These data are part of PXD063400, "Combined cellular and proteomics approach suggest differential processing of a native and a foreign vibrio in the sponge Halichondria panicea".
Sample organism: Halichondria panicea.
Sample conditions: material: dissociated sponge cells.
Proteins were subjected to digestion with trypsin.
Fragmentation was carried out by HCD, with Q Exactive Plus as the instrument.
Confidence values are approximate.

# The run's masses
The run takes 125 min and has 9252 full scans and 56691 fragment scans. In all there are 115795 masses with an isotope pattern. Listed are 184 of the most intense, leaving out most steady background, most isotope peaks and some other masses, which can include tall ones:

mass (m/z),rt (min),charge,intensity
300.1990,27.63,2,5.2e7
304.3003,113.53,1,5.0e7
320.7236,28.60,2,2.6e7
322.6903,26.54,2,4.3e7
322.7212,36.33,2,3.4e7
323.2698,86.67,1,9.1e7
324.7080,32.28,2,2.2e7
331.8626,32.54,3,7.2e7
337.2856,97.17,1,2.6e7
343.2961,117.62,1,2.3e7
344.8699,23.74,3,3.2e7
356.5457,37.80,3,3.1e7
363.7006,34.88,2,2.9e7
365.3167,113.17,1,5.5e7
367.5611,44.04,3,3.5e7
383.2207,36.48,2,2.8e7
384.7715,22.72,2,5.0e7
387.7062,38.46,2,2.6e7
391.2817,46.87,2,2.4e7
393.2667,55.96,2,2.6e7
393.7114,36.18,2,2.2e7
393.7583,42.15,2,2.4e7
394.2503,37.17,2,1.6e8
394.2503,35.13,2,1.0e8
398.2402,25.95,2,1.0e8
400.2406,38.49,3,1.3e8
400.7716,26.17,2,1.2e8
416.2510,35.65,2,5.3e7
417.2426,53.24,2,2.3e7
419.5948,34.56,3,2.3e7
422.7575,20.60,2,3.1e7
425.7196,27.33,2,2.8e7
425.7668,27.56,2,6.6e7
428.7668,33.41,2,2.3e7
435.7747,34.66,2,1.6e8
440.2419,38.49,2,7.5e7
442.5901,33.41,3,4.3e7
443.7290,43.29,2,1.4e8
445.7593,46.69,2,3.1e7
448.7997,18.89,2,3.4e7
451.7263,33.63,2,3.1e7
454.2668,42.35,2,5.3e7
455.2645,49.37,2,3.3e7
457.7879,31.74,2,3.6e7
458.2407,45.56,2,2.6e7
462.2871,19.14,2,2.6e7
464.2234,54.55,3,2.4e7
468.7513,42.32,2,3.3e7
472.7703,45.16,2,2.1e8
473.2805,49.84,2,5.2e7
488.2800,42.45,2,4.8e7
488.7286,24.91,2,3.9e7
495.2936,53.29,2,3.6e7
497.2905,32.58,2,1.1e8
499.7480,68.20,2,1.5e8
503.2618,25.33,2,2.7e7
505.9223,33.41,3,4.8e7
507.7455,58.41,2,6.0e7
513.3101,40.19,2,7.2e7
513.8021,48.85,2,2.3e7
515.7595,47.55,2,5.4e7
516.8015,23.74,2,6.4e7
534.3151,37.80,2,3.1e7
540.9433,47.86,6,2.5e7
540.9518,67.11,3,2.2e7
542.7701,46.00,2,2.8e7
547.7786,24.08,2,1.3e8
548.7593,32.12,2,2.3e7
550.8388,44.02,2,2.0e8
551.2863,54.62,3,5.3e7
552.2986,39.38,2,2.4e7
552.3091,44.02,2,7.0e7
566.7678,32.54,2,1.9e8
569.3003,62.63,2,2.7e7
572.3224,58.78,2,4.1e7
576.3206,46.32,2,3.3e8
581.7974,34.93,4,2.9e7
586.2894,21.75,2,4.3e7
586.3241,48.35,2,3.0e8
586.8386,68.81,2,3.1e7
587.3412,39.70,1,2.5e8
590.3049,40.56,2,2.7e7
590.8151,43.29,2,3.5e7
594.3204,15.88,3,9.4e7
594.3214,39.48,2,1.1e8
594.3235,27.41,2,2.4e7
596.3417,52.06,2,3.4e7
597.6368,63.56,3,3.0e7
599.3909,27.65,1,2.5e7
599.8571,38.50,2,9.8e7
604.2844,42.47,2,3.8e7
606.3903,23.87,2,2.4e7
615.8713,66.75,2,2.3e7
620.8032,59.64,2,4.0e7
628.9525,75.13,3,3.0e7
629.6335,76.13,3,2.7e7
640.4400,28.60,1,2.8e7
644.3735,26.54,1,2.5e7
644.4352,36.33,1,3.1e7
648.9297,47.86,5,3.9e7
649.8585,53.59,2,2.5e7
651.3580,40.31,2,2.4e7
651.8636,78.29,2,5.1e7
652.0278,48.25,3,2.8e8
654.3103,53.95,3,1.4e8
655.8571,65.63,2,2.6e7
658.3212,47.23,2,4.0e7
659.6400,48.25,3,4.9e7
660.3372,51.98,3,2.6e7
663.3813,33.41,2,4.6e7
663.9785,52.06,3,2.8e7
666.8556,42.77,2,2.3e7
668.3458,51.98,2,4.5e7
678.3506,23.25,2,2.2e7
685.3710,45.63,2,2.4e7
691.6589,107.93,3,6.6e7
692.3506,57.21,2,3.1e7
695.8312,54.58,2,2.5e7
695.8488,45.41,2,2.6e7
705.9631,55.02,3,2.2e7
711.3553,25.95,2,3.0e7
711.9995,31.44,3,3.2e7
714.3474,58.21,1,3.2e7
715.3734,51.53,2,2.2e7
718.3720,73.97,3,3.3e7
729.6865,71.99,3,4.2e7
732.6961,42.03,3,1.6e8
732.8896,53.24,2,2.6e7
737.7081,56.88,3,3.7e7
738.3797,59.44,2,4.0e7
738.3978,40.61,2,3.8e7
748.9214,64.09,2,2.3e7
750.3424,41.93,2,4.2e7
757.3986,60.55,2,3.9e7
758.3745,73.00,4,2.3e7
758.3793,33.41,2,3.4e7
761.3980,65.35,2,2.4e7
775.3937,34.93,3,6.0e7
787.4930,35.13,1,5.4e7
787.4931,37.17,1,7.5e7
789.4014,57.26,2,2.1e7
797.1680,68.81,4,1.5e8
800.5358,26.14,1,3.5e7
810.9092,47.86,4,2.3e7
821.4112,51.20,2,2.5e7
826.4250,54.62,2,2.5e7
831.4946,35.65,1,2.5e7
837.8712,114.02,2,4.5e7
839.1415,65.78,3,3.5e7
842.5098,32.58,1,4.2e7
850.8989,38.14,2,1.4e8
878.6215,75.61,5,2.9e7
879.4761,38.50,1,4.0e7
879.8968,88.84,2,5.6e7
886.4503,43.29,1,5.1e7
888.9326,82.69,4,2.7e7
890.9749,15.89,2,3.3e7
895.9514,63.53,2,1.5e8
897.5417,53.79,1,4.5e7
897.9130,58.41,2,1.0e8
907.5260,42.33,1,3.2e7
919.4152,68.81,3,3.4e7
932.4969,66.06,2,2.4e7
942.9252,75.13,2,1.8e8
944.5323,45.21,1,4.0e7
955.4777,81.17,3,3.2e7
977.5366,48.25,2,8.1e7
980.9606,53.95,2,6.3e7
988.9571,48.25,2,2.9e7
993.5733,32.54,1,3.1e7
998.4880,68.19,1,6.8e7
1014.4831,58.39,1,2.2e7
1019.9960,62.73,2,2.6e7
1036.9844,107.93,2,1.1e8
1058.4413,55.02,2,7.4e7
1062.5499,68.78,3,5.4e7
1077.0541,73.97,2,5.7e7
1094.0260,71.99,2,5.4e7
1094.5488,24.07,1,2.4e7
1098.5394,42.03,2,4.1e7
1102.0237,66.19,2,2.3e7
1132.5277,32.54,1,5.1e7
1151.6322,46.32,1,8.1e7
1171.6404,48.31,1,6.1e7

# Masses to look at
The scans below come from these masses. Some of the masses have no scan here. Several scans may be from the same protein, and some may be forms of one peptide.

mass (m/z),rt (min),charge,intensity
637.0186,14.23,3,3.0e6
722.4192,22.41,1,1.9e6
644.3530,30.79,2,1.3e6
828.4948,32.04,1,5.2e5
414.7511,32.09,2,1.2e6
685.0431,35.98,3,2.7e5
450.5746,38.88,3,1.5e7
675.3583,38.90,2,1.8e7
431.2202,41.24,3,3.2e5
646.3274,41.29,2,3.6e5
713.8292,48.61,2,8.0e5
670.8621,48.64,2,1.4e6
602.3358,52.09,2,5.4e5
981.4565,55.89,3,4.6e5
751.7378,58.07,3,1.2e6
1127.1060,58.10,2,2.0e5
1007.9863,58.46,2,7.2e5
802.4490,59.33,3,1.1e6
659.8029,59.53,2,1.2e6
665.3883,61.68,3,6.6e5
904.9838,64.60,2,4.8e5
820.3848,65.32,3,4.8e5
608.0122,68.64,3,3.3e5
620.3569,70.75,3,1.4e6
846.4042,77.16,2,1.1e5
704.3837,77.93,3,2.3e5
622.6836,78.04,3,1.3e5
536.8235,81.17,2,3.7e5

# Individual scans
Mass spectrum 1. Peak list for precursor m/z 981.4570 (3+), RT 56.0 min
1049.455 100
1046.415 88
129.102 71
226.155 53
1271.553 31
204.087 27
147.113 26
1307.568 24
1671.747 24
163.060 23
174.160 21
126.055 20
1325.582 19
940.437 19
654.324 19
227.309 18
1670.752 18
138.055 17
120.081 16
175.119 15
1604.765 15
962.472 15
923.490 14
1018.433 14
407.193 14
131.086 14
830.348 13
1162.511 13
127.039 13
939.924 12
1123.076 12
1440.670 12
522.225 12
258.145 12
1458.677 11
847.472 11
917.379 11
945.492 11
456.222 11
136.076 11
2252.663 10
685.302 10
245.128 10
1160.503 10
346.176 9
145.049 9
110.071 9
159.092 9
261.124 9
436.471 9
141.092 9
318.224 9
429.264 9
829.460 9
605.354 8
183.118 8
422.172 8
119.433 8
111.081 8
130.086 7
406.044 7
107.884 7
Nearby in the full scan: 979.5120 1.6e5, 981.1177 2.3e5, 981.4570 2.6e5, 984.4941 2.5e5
Peptide: RPSDNEMSEPKPFTYLPQEFDEER as its M+1 isotope (90%)
Assignments: 120.081 [immonium F], 136.076 [immonium Y], 175.119 [y1], 346.176 [int PFT], 456.222 [b4], 830.348 [b7], 917.379 [b8], 1046.415 [b9], 1049.455 [y8], 1271.553 [b11], 1307.568 [y10-H2O], 1325.582 [y10], 1670.752 [y13], 1671.747 [y13 iso1]

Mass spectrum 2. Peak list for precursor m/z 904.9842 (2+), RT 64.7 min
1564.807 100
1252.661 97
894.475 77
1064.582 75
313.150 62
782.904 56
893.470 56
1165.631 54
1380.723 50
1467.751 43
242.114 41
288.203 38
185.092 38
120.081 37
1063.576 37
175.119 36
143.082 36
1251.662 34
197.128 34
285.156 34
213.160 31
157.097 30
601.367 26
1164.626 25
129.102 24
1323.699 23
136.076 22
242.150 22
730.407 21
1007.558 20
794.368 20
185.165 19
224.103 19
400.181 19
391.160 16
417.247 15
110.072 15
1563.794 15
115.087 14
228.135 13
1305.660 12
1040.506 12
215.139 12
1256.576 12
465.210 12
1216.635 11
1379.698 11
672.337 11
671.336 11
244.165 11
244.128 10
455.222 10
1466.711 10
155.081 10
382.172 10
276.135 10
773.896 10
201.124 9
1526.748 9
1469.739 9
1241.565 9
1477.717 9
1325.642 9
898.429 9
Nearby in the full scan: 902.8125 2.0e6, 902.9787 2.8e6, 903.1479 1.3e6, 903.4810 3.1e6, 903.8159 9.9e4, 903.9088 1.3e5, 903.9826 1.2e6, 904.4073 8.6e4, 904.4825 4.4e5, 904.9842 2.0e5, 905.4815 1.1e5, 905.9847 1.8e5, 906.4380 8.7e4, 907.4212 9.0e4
Peptide: VLLNLGDSVTTDHISPAG (55%); or another sequence or form (45%)
Assignments: 110.072 [immonium H], 185.165 [a2], 213.160 [b2], 244.128 [y3], 313.150 [y4-H2O], 898.429 [y9], 1256.576 [y13]

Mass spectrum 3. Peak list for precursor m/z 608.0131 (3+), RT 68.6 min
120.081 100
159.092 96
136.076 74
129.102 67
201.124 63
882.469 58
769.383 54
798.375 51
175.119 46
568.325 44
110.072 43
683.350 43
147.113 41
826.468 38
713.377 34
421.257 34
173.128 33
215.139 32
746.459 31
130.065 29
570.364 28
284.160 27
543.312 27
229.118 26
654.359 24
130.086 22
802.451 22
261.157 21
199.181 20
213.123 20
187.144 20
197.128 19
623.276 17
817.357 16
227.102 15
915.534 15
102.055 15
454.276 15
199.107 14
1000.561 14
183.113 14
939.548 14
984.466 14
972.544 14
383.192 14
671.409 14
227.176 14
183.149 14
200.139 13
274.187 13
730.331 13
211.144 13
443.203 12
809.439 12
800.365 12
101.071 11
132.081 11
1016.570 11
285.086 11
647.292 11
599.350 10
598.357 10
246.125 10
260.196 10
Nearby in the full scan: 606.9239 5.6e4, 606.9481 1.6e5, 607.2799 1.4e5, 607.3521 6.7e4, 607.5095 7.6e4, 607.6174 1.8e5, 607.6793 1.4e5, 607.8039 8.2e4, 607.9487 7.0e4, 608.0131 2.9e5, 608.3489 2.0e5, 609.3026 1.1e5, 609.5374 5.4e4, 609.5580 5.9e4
Peptide: DLKLENLLLDAEGHIK as its M+1 isotope (99%)
Assignments: 102.055 [immonium E], 110.072 [immonium H], 129.102 [y1-H2O], 130.086 [y1-NH3], 147.113 [y1], 201.124 [a2], 229.118 [b2], 260.196 [y2], 454.276 [y4], 654.359 [y6], 713.377 [b6], 769.383 [y7], 809.439 [b7-NH3], 826.468 [b7], 882.469 [y8], 939.548 [b8]

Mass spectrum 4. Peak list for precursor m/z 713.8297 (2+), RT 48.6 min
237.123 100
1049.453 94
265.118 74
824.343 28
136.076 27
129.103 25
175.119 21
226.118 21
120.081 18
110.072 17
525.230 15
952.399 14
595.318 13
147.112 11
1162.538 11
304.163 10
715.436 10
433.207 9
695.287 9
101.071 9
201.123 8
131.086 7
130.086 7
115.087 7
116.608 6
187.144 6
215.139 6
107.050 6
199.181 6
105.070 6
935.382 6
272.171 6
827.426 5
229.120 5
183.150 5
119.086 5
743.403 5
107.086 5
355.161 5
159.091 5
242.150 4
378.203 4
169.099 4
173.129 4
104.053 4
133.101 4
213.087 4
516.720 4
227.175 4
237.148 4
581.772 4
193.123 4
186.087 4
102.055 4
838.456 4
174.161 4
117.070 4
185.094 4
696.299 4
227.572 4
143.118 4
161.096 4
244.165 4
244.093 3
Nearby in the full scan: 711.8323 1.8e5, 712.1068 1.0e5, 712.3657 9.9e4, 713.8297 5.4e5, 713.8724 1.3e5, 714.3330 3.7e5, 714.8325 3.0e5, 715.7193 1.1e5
Peptide: TYLPQEFDEER (99%)
Assignments: 101.071 [immonium Q], 102.055 [immonium E], 120.081 [immonium F], 136.076 [immonium Y], 175.119 [y1], 226.118 [int PQ], 237.123 [a2], 265.118 [b2], 304.163 [y2], 355.161 [int PQE], 378.203 [b3], 433.207 [y3], 516.720 [y8-NH3++], 525.230 [y8++], 581.772 [y9++], 824.343 [y6], 935.382 [y7-NH3], 952.399 [y7], 1049.453 [y8], 1162.538 [y9]

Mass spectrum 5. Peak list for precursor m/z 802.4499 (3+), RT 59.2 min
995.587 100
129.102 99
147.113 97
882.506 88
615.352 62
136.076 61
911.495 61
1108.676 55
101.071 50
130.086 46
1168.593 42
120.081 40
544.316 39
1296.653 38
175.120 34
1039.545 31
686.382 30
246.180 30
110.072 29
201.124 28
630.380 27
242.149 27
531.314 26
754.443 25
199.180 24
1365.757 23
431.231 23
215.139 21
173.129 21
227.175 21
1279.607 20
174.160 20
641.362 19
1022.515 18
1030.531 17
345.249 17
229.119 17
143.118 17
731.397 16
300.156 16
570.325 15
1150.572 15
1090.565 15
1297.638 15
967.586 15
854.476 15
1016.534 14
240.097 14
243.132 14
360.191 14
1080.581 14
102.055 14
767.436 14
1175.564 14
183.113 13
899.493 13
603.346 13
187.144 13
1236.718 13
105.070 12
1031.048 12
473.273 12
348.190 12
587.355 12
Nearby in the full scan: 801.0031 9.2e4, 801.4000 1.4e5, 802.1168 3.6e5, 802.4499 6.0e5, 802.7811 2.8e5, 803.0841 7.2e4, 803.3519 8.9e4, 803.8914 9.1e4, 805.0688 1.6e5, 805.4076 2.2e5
Peptide: LLREELQLLQEQGSHVGEVVK as its M+1 isotope (99%)
Assignments: 101.071 [immonium Q], 102.055 [immonium E], 110.072 [immonium H], 129.102 [y1-H2O], 130.086 [y1-NH3], 147.113 [y1], 173.129 [y3++], 199.180 [a2], 201.124 [int EV-CO], 215.139 [int EL-CO], 227.175 [b2], 229.119 [int EV], 242.149 [int LQ], 243.132 [int EL], 246.180 [y2], 345.249 [y3], 531.314 [y5], 630.380 [y6], 641.362 [b5], 754.443 [b6], 767.436 [y7], 854.476 [y8], 882.506 [b7], 911.495 [y9], 967.586 [a8], 995.587 [b8], 1022.515 [y10-NH3], 1030.531 [b18++], 1039.545 [y10], 1080.581 [y19-H2O++], 1108.676 [b9], 1150.572 [y11-H2O], 1168.593 [y11], 1236.718 [b10], 1279.607 [y12-NH3], 1296.653 [y12], 1365.757 [b11]

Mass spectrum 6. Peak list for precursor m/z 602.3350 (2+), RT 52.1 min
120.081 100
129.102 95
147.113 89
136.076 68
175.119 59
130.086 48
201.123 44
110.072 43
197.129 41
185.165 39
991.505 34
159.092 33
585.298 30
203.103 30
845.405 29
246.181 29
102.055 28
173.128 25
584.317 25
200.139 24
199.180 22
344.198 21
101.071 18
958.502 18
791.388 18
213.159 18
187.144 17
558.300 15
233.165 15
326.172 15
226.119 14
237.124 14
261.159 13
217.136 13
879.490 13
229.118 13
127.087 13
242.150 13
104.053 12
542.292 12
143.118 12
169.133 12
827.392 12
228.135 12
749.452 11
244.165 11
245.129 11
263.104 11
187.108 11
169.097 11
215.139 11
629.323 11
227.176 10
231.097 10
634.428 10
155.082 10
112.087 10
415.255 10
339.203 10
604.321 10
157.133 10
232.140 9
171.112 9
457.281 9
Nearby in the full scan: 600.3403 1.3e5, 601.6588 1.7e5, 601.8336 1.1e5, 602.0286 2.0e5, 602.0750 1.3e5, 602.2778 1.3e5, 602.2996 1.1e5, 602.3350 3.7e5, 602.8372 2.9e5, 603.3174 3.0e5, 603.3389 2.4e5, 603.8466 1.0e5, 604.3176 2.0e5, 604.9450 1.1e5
Peptide: (pyro)-QLTEDKFIVK (99%)
Assignments: 101.071 [immonium Q], 102.055 [immonium E], 120.081 [immonium F], 129.102 [y1-H2O], 130.086 [y1-NH3], 147.113 [y1], 197.129 [a2], 246.181 [y2], 326.172 [b3], 634.428 [y5], 749.452 [y6], 827.392 [b7-H2O], 845.405 [b7]

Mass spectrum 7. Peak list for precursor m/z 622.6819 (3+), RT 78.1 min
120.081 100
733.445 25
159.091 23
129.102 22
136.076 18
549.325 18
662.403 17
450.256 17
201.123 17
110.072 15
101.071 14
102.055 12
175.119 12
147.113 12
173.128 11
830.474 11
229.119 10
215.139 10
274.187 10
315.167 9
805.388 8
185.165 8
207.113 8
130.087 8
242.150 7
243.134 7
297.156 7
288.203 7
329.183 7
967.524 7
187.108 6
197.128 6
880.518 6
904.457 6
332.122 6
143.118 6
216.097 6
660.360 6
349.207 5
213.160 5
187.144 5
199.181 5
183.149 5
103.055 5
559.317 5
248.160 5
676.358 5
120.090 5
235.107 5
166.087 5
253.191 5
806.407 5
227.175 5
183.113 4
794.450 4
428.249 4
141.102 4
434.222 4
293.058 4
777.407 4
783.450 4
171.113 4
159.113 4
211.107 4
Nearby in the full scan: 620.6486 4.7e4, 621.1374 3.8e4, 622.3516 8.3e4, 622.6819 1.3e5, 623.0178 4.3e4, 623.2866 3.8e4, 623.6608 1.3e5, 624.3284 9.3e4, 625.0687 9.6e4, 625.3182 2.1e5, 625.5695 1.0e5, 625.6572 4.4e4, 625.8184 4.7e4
Peptide: VSQILELDSFALVTTTK as its M+1 isotope (99%)
Assignments: 101.071 [immonium Q], 102.055 [immonium E], 120.081 [immonium F], 129.102 [y1-H2O], 130.087 [y1-NH3], 147.113 [y1], 159.113 [a2], 173.128 [int VT-CO], 183.113 [int VT-H2O], 185.165 [int LV-CO], 187.108 [b2], 199.181 [int IL-CO], 201.123 [int VT], 207.113 [int SF-CO], 213.160 [int LV], 215.139 [int LE-CO], 216.097 [int SQ], 227.175 [int IL], 229.119 [int LD], 235.107 [int SF], 242.150 [int QI], 243.134 [int LE], 248.160 [y2], 297.156 [b3-H2O], 315.167 [b3], 329.183 [int SQI], 349.207 [y3], 428.249 [b4], 450.256 [y4], 549.325 [y5], 662.403 [y6], 733.445 [y7], 783.450 [b7], 880.518 [y8], 967.524 [b9-H2O]

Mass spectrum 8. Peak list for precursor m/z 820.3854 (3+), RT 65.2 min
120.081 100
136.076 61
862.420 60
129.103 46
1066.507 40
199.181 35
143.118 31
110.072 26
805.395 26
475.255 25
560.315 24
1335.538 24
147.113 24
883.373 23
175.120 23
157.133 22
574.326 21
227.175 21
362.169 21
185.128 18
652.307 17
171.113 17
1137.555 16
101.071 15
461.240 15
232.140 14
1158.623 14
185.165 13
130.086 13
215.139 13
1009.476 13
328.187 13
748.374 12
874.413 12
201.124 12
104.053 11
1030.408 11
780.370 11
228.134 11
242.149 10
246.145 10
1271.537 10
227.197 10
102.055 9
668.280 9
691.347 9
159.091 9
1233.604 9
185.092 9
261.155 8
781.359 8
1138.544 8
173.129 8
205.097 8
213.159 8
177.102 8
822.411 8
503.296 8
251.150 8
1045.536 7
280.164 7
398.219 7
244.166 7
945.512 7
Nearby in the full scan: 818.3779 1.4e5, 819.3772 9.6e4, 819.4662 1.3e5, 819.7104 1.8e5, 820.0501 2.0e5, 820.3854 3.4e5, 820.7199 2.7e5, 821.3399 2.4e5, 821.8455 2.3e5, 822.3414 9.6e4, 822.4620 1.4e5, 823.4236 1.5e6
Peptide: LQHFSNFFGDGAAGFGGGMGGTLGR as its M+1 isotope (98%)
Assignments: 101.071 [immonium Q], 104.053 [immonium M], 110.072 [immonium H], 120.081 [immonium F], 175.120 [y1], 232.140 [y2], 242.149 [b2], 503.296 [y5], 560.315 [y6], 691.347 [y7], 748.374 [y8], 805.395 [y9], 862.420 [y10], 874.413 [b7], 1009.476 [y11], 1066.507 [y12], 1137.555 [y13]

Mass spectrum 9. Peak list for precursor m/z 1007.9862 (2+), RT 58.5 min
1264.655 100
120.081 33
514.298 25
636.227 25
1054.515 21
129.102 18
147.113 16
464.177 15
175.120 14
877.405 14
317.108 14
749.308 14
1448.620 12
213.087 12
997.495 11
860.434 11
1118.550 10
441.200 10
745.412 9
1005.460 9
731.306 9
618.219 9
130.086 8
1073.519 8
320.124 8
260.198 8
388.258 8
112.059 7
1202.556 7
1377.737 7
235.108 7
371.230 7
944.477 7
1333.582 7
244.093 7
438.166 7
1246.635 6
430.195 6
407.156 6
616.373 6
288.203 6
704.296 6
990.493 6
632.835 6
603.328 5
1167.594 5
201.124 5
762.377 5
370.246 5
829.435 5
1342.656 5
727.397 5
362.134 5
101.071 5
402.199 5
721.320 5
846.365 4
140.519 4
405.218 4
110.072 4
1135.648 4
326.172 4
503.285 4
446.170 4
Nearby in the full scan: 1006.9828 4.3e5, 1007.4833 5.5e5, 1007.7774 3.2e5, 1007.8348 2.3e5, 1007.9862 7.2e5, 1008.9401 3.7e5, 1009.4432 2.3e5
Peptide: GDFSGGDIPLGHDELDQIK as its M+2 isotope (99%)
Assignments: 101.071 [immonium Q], 110.072 [immonium H], 120.081 [immonium F], 129.102 [y1-H2O], 130.086 [y1-NH3], 147.113 [y1], 235.108 [int FS], 244.093 [int DQ], 260.198 [y2], 317.108 [int SGGD], 320.124 [b3], 326.172 [int DIP], 370.246 [y3-H2O], 371.230 [y3-NH3], 388.258 [y3], 407.156 [b4], 446.170 [b5-H2O], 464.177 [b5], 503.285 [y4], 616.373 [y5], 618.219 [b7-H2O], 632.835 [y11++], 636.227 [b7], 721.320 [a8], 727.397 [y6-H2O], 731.306 [b8-H2O], 745.412 [y6], 749.308 [b8], 846.365 [b9], 860.434 [y7], 997.495 [y8], 1054.515 [y9], 1167.594 [y10], 1246.635 [y11-H2O], 1264.655 [y11], 1377.737 [y12]

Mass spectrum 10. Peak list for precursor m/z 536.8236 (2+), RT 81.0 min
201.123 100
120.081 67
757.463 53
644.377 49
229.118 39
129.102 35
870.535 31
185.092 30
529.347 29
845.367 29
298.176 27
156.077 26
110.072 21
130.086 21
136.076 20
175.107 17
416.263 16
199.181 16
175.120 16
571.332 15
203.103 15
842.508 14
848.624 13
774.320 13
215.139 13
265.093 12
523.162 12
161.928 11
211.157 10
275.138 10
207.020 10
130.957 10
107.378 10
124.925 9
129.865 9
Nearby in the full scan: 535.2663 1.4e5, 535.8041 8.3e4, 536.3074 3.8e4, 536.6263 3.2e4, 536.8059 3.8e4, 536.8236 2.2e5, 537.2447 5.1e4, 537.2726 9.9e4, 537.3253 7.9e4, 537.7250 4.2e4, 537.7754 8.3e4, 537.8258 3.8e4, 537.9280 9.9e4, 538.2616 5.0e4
Peptide: TTLLDILAGR (99%)
Assignments: 175.107 [a2], 175.120 [y1], 185.092 [b2-H2O], 203.103 [b2], 298.176 [b3-H2O], 416.263 [y4], 529.347 [y5], 644.377 [y6], 757.463 [y7], 870.535 [y8]

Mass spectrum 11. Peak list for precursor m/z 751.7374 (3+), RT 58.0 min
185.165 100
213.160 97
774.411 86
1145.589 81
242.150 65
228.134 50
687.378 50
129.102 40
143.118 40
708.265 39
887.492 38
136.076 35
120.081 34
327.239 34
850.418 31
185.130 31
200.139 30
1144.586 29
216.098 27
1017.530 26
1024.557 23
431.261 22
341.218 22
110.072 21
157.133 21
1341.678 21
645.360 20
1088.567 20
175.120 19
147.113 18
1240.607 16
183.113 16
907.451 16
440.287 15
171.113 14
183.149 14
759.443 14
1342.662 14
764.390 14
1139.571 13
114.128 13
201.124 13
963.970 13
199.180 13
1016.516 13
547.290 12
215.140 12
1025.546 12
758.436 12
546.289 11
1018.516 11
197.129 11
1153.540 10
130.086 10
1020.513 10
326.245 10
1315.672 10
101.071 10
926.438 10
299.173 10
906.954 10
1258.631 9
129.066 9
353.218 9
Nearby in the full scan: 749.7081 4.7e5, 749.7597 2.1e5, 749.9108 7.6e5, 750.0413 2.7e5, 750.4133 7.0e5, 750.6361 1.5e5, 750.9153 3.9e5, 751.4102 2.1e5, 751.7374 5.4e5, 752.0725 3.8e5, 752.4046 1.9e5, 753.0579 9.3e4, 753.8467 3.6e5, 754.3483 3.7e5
Peptide: VLLNLGDSVTTDHISPAGSISR as its M+1 isotope (99%)
Assignments: 110.072 [immonium H], 175.120 [y1], 185.165 [a2], 213.160 [b2], 216.098 [int AGS], 326.245 [b3], 341.218 [int LLN], 440.287 [b4], 687.378 [y7], 764.390 [y15++], 774.411 [y8], 850.418 [y17++], 887.492 [y9], 906.954 [y18++], 907.451 [y18++ iso1], 963.970 [y19++], 1020.513 [y20++], 1024.557 [y10], 1139.571 [y11], 1240.607 [y12], 1341.678 [y13]

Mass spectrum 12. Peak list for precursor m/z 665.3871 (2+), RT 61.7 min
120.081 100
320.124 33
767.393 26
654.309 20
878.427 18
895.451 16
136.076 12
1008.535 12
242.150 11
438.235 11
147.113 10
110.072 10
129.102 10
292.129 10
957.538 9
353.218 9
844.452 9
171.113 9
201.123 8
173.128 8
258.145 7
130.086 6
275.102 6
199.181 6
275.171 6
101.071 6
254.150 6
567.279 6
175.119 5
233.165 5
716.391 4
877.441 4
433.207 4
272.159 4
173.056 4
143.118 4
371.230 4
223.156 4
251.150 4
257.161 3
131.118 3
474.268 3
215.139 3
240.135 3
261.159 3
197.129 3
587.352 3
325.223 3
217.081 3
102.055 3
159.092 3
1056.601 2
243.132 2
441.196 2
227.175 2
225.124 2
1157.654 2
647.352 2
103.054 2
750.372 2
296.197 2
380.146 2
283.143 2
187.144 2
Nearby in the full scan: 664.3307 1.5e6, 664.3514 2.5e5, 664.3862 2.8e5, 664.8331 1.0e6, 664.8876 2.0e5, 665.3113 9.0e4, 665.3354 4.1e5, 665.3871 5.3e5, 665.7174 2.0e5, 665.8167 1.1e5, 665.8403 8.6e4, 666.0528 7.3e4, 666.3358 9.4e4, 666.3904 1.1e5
Peptide: VATVIQELGLER as its M+2 isotope (90%)
Assignments: 101.071 [immonium Q], 102.055 [immonium E], 143.118 [a2], 171.113 [b2], 175.119 [y1], 254.150 [b3-H2O], 272.159 [b3], 353.218 [b4-H2O], 371.230 [b4], 474.268 [y4], 587.352 [y5], 716.391 [y6], 844.452 [y7], 957.538 [y8], 1056.601 [y9], 1157.654 [y10]

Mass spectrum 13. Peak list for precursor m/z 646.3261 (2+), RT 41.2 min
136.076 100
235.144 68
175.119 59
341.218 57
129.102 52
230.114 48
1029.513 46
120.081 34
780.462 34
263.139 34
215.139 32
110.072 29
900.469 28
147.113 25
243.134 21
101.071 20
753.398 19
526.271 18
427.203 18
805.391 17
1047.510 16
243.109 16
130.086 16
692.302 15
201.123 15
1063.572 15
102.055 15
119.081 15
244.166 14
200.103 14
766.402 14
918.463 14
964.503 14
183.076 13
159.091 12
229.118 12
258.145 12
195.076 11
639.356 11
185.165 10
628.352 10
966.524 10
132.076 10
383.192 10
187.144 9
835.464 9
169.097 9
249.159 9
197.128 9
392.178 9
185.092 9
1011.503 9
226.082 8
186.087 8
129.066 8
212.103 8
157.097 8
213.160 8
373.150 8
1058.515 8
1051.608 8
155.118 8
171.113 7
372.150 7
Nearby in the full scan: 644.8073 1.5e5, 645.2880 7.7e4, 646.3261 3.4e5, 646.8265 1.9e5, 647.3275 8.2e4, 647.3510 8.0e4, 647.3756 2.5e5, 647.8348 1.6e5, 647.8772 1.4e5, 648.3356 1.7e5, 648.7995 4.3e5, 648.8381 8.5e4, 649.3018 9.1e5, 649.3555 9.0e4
Peptide: YVEFNLVHDR (99%)
Assignments: 102.055 [immonium E], 110.072 [immonium H], 120.081 [immonium F], 136.076 [immonium Y], 175.119 [y1], 235.144 [a2], 263.139 [b2], 392.178 [b3], 427.203 [y3], 526.271 [y4], 639.356 [y5], 753.398 [y6], 900.469 [y7], 1011.503 [y8-H2O], 1029.513 [y8]

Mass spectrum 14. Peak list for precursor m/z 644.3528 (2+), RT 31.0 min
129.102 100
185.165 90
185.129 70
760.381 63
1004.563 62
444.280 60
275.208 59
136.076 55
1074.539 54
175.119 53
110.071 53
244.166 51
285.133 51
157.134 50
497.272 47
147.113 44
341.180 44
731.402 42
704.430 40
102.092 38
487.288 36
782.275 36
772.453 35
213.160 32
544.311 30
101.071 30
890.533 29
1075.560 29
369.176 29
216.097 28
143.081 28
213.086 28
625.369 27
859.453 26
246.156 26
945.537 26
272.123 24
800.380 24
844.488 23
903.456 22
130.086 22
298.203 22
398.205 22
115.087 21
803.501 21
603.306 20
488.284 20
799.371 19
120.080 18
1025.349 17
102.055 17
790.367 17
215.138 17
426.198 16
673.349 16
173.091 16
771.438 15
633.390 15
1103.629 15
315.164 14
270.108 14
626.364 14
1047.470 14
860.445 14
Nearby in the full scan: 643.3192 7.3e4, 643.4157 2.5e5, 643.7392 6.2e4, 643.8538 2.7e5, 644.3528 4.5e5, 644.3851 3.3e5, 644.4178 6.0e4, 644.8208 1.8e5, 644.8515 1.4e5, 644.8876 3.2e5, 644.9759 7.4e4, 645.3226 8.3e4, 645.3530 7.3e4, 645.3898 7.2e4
Peptide: LVSGAVSGGDPVTK as its M+1 isotope (90%)
Assignments: 129.102 [y1-H2O], 130.086 [y1-NH3], 147.113 [y1], 185.165 [a2], 213.160 [b2], 444.280 [y4], 673.349 [y7], 760.381 [y8], 859.453 [y9], 1074.539 [y12]

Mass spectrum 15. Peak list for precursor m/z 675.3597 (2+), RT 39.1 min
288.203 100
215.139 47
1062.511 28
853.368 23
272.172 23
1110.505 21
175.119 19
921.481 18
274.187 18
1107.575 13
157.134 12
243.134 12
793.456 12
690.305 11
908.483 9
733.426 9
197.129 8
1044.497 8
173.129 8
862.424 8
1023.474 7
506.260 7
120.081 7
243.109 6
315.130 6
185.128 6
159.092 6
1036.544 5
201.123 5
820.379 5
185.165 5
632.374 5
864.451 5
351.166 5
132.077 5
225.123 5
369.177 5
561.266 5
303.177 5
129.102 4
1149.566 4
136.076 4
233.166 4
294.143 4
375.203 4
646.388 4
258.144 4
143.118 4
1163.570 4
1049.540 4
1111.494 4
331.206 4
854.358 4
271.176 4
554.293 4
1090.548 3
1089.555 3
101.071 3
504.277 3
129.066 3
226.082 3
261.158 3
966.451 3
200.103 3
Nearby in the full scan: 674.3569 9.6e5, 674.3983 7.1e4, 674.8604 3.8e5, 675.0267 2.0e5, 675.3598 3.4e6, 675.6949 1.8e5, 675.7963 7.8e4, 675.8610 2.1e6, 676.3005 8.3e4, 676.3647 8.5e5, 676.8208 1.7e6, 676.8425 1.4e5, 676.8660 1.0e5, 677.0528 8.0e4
Peptide: AINQGMTTSLGVR as its M+2 isotope (98%)
Assignments: 101.071 [immonium Q], 157.134 [a2], 175.119 [y1], 185.128 [b2], 271.176 [a3], 274.187 [y2], 331.206 [y3], 632.374 [y6], 733.426 [y7], 864.451 [y8], 921.481 [y9], 1049.540 [y10], 1163.570 [y11]

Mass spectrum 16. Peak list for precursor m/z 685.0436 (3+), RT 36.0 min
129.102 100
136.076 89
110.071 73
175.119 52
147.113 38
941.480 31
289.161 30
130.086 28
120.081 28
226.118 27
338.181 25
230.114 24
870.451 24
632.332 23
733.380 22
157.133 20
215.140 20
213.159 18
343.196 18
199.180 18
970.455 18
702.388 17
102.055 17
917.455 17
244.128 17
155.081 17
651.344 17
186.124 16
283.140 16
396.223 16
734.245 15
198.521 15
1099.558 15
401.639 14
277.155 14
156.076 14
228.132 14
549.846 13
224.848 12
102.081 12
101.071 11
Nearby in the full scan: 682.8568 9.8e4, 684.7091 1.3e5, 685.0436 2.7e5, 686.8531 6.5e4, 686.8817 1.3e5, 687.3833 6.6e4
Peptide: KDVIVAKDEIAHTLTENR as its M+1 isotope (90%)
Assignments: 102.055 [immonium E], 110.071 [immonium H], 175.119 [y1], 226.118 [b2-H2O], 244.128 [b2], 289.161 [y2], 343.196 [b3], 632.332 [y5], 702.388 [b13-NH3++], 733.380 [y6], 870.451 [y7], 941.480 [y8]

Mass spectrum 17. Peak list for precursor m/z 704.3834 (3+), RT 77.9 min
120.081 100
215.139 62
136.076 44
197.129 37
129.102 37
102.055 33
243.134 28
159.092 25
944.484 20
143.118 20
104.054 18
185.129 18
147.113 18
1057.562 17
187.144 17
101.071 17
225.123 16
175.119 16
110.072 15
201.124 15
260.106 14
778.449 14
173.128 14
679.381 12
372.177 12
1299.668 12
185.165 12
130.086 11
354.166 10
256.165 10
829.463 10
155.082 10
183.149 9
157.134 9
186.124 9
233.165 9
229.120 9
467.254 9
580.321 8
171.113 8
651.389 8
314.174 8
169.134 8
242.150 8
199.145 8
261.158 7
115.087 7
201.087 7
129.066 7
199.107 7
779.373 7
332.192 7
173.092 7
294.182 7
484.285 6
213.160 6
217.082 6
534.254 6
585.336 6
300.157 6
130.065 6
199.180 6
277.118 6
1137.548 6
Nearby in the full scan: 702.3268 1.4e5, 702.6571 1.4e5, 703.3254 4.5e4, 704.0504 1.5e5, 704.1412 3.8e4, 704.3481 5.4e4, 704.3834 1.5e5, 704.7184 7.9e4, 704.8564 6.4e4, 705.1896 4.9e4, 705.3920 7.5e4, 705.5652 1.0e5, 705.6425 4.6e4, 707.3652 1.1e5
Peptide: ELEIALAANQIDMITHSLK as its M+1 isotope (99%)
Assignments: 101.071 [immonium Q], 102.055 [a1], 104.054 [immonium M], 110.072 [immonium H], 129.102 [y1-H2O], 130.086 [y1-NH3], 147.113 [y1], 215.139 [a2], 225.123 [b2-H2O], 243.134 [b2], 256.165 [int ALA], 354.166 [b3-H2O], 372.177 [b3], 467.254 [b4-H2O], 484.285 [y4], 580.321 [y16+++], 585.336 [y5], 829.463 [y7], 944.484 [y8], 1057.562 [y9], 1299.668 [y11]

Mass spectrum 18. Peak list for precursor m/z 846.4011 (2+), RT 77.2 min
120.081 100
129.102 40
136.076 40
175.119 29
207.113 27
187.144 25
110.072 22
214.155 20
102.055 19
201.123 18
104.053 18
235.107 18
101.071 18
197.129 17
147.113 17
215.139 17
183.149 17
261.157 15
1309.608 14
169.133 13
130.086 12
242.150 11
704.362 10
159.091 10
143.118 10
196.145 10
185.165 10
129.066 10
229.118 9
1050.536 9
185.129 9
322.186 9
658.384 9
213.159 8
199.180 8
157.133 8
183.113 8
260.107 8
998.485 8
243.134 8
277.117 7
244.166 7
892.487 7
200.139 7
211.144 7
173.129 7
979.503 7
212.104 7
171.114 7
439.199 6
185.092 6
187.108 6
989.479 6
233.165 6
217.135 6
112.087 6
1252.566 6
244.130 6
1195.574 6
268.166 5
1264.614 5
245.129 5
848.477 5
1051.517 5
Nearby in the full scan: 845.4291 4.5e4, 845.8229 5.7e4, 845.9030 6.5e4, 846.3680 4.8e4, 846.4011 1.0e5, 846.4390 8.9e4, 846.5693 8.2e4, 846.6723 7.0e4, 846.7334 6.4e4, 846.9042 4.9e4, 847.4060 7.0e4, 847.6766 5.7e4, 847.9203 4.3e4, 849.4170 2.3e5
Peptide: SFFGGGDMSFGNLLNK as its M+1 isotope (99%)
Assignments: 104.053 [immonium M], 120.081 [immonium F], 129.102 [y1-H2O], 130.086 [y1-NH3], 147.113 [y1], 207.113 [a2], 235.107 [b2], 244.130 [y2-NH3], 261.157 [y2], 439.199 [b4], 658.384 [y6], 892.487 [y8], 1195.574 [y11], 1309.608 [y13]

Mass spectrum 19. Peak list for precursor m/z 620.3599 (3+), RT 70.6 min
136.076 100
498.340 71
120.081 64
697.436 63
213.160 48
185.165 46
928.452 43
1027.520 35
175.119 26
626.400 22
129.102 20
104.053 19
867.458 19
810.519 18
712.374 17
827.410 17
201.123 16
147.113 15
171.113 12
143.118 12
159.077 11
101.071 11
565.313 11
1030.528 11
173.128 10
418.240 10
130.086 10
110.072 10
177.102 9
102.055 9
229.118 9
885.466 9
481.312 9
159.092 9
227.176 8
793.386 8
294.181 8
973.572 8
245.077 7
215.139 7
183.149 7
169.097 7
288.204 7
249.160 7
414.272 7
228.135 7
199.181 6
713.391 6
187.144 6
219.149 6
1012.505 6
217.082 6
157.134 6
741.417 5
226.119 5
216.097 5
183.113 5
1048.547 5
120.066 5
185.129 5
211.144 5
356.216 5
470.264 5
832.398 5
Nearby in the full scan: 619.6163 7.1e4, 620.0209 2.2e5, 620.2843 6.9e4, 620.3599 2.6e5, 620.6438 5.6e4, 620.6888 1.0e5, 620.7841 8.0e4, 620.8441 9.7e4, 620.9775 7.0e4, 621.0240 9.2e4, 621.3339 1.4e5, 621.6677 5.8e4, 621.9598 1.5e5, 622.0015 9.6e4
Peptide: APTLSTGLGSYIAQPLLR as its M+1 isotope (99%)
Assignments: 101.071 [immonium Q], 136.076 [immonium Y], 169.097 [b2], 175.119 [y1], 228.135 [int GLG], 288.204 [y2], 470.264 [b5], 481.312 [y4-NH3], 498.340 [y4], 626.400 [y5], 697.436 [y6], 741.417 [b8], 810.519 [y7], 867.458 [b10-H2O], 885.466 [b10], 973.572 [y8], 1030.528 [b11-H2O], 1048.547 [b11]

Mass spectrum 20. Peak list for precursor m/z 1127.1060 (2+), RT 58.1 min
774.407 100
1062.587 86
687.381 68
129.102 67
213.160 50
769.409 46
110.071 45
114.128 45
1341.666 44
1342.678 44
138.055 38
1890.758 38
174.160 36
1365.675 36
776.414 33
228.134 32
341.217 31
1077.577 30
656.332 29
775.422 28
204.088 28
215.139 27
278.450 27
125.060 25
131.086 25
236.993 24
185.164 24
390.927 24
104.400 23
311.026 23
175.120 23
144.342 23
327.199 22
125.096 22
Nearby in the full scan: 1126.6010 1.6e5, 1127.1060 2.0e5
Peptide: VLLNLGDSVTTDHISPAGSISR as its M+1 isotope (90%)
Assignments: 110.071 [immonium H], 175.120 [y1], 185.164 [a2], 213.160 [b2], 341.217 [int LLN], 687.381 [y7], 774.407 [y8], 1341.666 [y13], 1342.678 [y13 iso1], 1365.675 [b13]

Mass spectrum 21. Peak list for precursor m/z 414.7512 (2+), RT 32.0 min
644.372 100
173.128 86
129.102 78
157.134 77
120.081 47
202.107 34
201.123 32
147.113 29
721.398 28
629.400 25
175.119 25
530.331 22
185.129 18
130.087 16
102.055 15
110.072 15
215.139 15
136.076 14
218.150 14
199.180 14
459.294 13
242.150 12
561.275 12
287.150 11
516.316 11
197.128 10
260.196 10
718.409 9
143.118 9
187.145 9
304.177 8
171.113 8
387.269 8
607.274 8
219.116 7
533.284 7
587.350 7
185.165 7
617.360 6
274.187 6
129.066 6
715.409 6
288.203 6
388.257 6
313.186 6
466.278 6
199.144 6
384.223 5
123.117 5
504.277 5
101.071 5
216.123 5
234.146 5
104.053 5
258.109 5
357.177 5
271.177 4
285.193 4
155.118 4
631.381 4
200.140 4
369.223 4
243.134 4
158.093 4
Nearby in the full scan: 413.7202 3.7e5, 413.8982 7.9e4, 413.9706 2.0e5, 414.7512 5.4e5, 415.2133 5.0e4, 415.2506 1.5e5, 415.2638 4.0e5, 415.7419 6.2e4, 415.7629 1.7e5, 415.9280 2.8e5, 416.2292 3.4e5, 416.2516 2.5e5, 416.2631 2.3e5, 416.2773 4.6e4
Peptide: ALGAEVIR (99%)
Assignments: 102.055 [immonium E], 157.134 [a2], 158.093 [y1-NH3], 175.119 [y1], 185.129 [b2], 242.150 [b3], 258.109 [int GAE], 271.177 [y2-NH3], 285.193 [a4], 288.203 [y2], 313.186 [b4], 357.177 [int GAEV], 387.269 [y3], 516.316 [y4], 587.350 [y5], 644.372 [y6]

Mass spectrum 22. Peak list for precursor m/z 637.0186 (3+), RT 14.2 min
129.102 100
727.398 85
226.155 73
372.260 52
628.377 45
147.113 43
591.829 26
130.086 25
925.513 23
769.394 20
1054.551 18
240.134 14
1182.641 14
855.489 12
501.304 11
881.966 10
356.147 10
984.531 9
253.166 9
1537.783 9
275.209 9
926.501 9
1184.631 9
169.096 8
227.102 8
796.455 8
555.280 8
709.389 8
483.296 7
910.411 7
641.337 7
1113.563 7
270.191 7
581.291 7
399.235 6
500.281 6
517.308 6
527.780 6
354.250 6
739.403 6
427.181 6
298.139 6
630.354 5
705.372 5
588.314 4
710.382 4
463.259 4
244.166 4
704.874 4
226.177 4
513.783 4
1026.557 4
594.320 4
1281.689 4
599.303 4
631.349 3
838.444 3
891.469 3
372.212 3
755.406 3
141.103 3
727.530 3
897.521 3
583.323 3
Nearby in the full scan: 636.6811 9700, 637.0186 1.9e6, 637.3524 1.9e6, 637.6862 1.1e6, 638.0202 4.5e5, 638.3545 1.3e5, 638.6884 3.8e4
Peptide: unknown

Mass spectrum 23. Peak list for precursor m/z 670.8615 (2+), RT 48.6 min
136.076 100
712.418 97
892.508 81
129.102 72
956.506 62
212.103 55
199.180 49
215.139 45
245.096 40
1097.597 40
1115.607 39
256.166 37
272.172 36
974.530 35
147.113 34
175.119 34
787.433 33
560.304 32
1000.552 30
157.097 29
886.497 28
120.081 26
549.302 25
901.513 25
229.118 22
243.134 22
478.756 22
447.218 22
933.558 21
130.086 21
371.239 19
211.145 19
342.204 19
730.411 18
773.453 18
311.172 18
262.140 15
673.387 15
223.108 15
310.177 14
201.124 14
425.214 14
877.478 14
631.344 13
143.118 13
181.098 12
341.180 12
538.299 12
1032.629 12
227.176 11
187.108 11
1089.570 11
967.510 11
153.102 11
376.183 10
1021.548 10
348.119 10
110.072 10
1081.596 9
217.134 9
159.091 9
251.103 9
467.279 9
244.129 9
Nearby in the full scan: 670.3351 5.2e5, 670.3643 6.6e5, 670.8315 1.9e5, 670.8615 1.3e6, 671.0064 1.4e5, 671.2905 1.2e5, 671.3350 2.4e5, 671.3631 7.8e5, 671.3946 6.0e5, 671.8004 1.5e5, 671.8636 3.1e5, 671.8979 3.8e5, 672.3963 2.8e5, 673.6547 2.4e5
Peptide: IEPNVNILANDK as its M+1 isotope (90%)
Assignments: 129.102 [y1-H2O], 130.086 [y1-NH3], 147.113 [y1], 215.139 [a2], 243.134 [b2], 244.129 [y2-H2O], 262.140 [y2], 311.172 [int PNV], 376.183 [y3], 425.214 [int PNVN], 447.218 [y4], 538.299 [int PNVNI], 549.302 [y10++], 560.304 [y5], 673.387 [y6], 787.433 [y7], 886.497 [y8], 1097.597 [y10]

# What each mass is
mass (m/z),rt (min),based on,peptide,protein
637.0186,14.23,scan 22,no label,-
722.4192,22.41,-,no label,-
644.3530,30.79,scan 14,LVSGAVSGGDPVTK as its M+1 isotope,Cystathionine beta-synthase (A0A6C0SL54)
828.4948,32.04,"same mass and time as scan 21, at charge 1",ALGAEVIR,Cystathionine beta-synthase (A0A6C0SL54)
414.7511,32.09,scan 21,ALGAEVIR,Cystathionine beta-synthase (A0A6C0SL54)
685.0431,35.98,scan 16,KDVIVAKDEIAHTLTENR as its M+1 isotope,non-specific serine/threonine protein kinase (A0A6C0SMX4)
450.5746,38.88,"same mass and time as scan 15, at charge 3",AINQGMTTSLGVR as its M+2 isotope,Proteasome subunit alpha type (A0A3S8NV26)
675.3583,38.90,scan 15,AINQGMTTSLGVR as its M+2 isotope,Proteasome subunit alpha type (A0A3S8NV26)
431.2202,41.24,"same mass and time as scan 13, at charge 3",YVEFNLVHDR,coproporphyrinogen oxidase (A0A6C0SLG3)
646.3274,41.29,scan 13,YVEFNLVHDR,coproporphyrinogen oxidase (A0A6C0SLG3)
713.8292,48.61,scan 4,TYLPQEFDEER,Nuclear factor NF-kappa-B p105 subunit (A0A6C0SMS8)
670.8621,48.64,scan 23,IEPNVNILANDK as its M+1 isotope,non-specific serine/threonine protein kinase (A0A6C0SMX4)
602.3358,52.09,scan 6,(pyro)-QLTEDKFIVK,26S proteasome regulatory subunit 10B (A0A3S8NV04)
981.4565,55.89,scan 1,RPSDNEMSEPKPFTYLPQEFDEER as its M+1 isotope,Nuclear factor NF-kappa-B p105 subunit (A0A6C0SMS8)
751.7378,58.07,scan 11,VLLNLGDSVTTDHISPAGSISR as its M+1 isotope,Cytoplasmic aconitate hydratase (A0A6G6CSS7)
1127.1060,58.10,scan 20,VLLNLGDSVTTDHISPAGSISR as its M+1 isotope,Cytoplasmic aconitate hydratase (A0A6G6CSS7)
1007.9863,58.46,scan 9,GDFSGGDIPLGHDELDQIK as its M+2 isotope,Nuclear factor NF-kappa-B p105 subunit (A0A6C0SMS8)
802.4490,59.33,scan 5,LLREELQLLQEQGSHVGEVVK as its M+1 isotope,26S proteasome regulatory subunit 8 (A0A3S8NV44)
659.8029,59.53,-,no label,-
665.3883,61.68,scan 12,VATVIQELGLER as its M+2 isotope,ATP-binding cassette sub-family G member 2 (A0A6C0SMT1)
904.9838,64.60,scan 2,VLLNLGDSVTTDHISPAG (uncertain),"Cytoplasmic aconitate hydratase (A0A6G6CSS7), if the peptide is right"
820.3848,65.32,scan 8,LQHFSNFFGDGAAGFGGGMGGTLGR as its M+1 isotope,Nuclear factor NF-kappa-B p105 subunit (A0A6C0SMS8)
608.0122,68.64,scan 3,DLKLENLLLDAEGHIK as its M+1 isotope,non-specific serine/threonine protein kinase (A0A6C0SMX4)
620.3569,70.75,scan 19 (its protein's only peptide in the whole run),APTLSTGLGSYIAQPLLR as its M+1 isotope,Proteasome subunit beta type-4 (A0A3S8NV36) (rests on one peptide)
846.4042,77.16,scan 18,SFFGGGDMSFGNLLNK as its M+1 isotope,Nuclear factor NF-kappa-B p105 subunit (A0A6C0SMS8)
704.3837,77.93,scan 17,ELEIALAANQIDMITHSLK as its M+1 isotope,hydroxymethylbilane synthase (A0A6C0SMT0)
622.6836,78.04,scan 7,VSQILELDSFALVTTTK as its M+1 isotope,Cystathionine beta-synthase (A0A6C0SL54)
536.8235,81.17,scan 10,TTLLDILAGR,ATP-binding cassette sub-family G member 2 (A0A6C0SMT1)

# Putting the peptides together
- Scans 1, 4, 8, 9 and 18: 5 peptides of Nuclear factor NF-kappa-B p105 subunit (A0A6C0SMS8, Halichondria panicea). These scans cover residues 147-165, 308-331 and 340-380 of its 407 residues.
- Scans 3, 16 and 23: 3 peptides of non-specific serine/threonine protein kinase (A0A6C0SMX4, Halichondria panicea). These scans cover residues 57-68, 177-194 and 267-282 of its 475 residues.
- Scans 7, 14 and 21: 3 peptides of Cystathionine beta-synthase (A0A6C0SL54, Halichondria panicea). These scans cover residues 155-162, 437-450 and 468-484 of its 511 residues.
- Scans 10 and 12: 2 peptides of ATP-binding cassette sub-family G member 2 (A0A6C0SMT1, Halichondria panicea). These scans cover residues 94-103 and 168-179 of its 661 residues.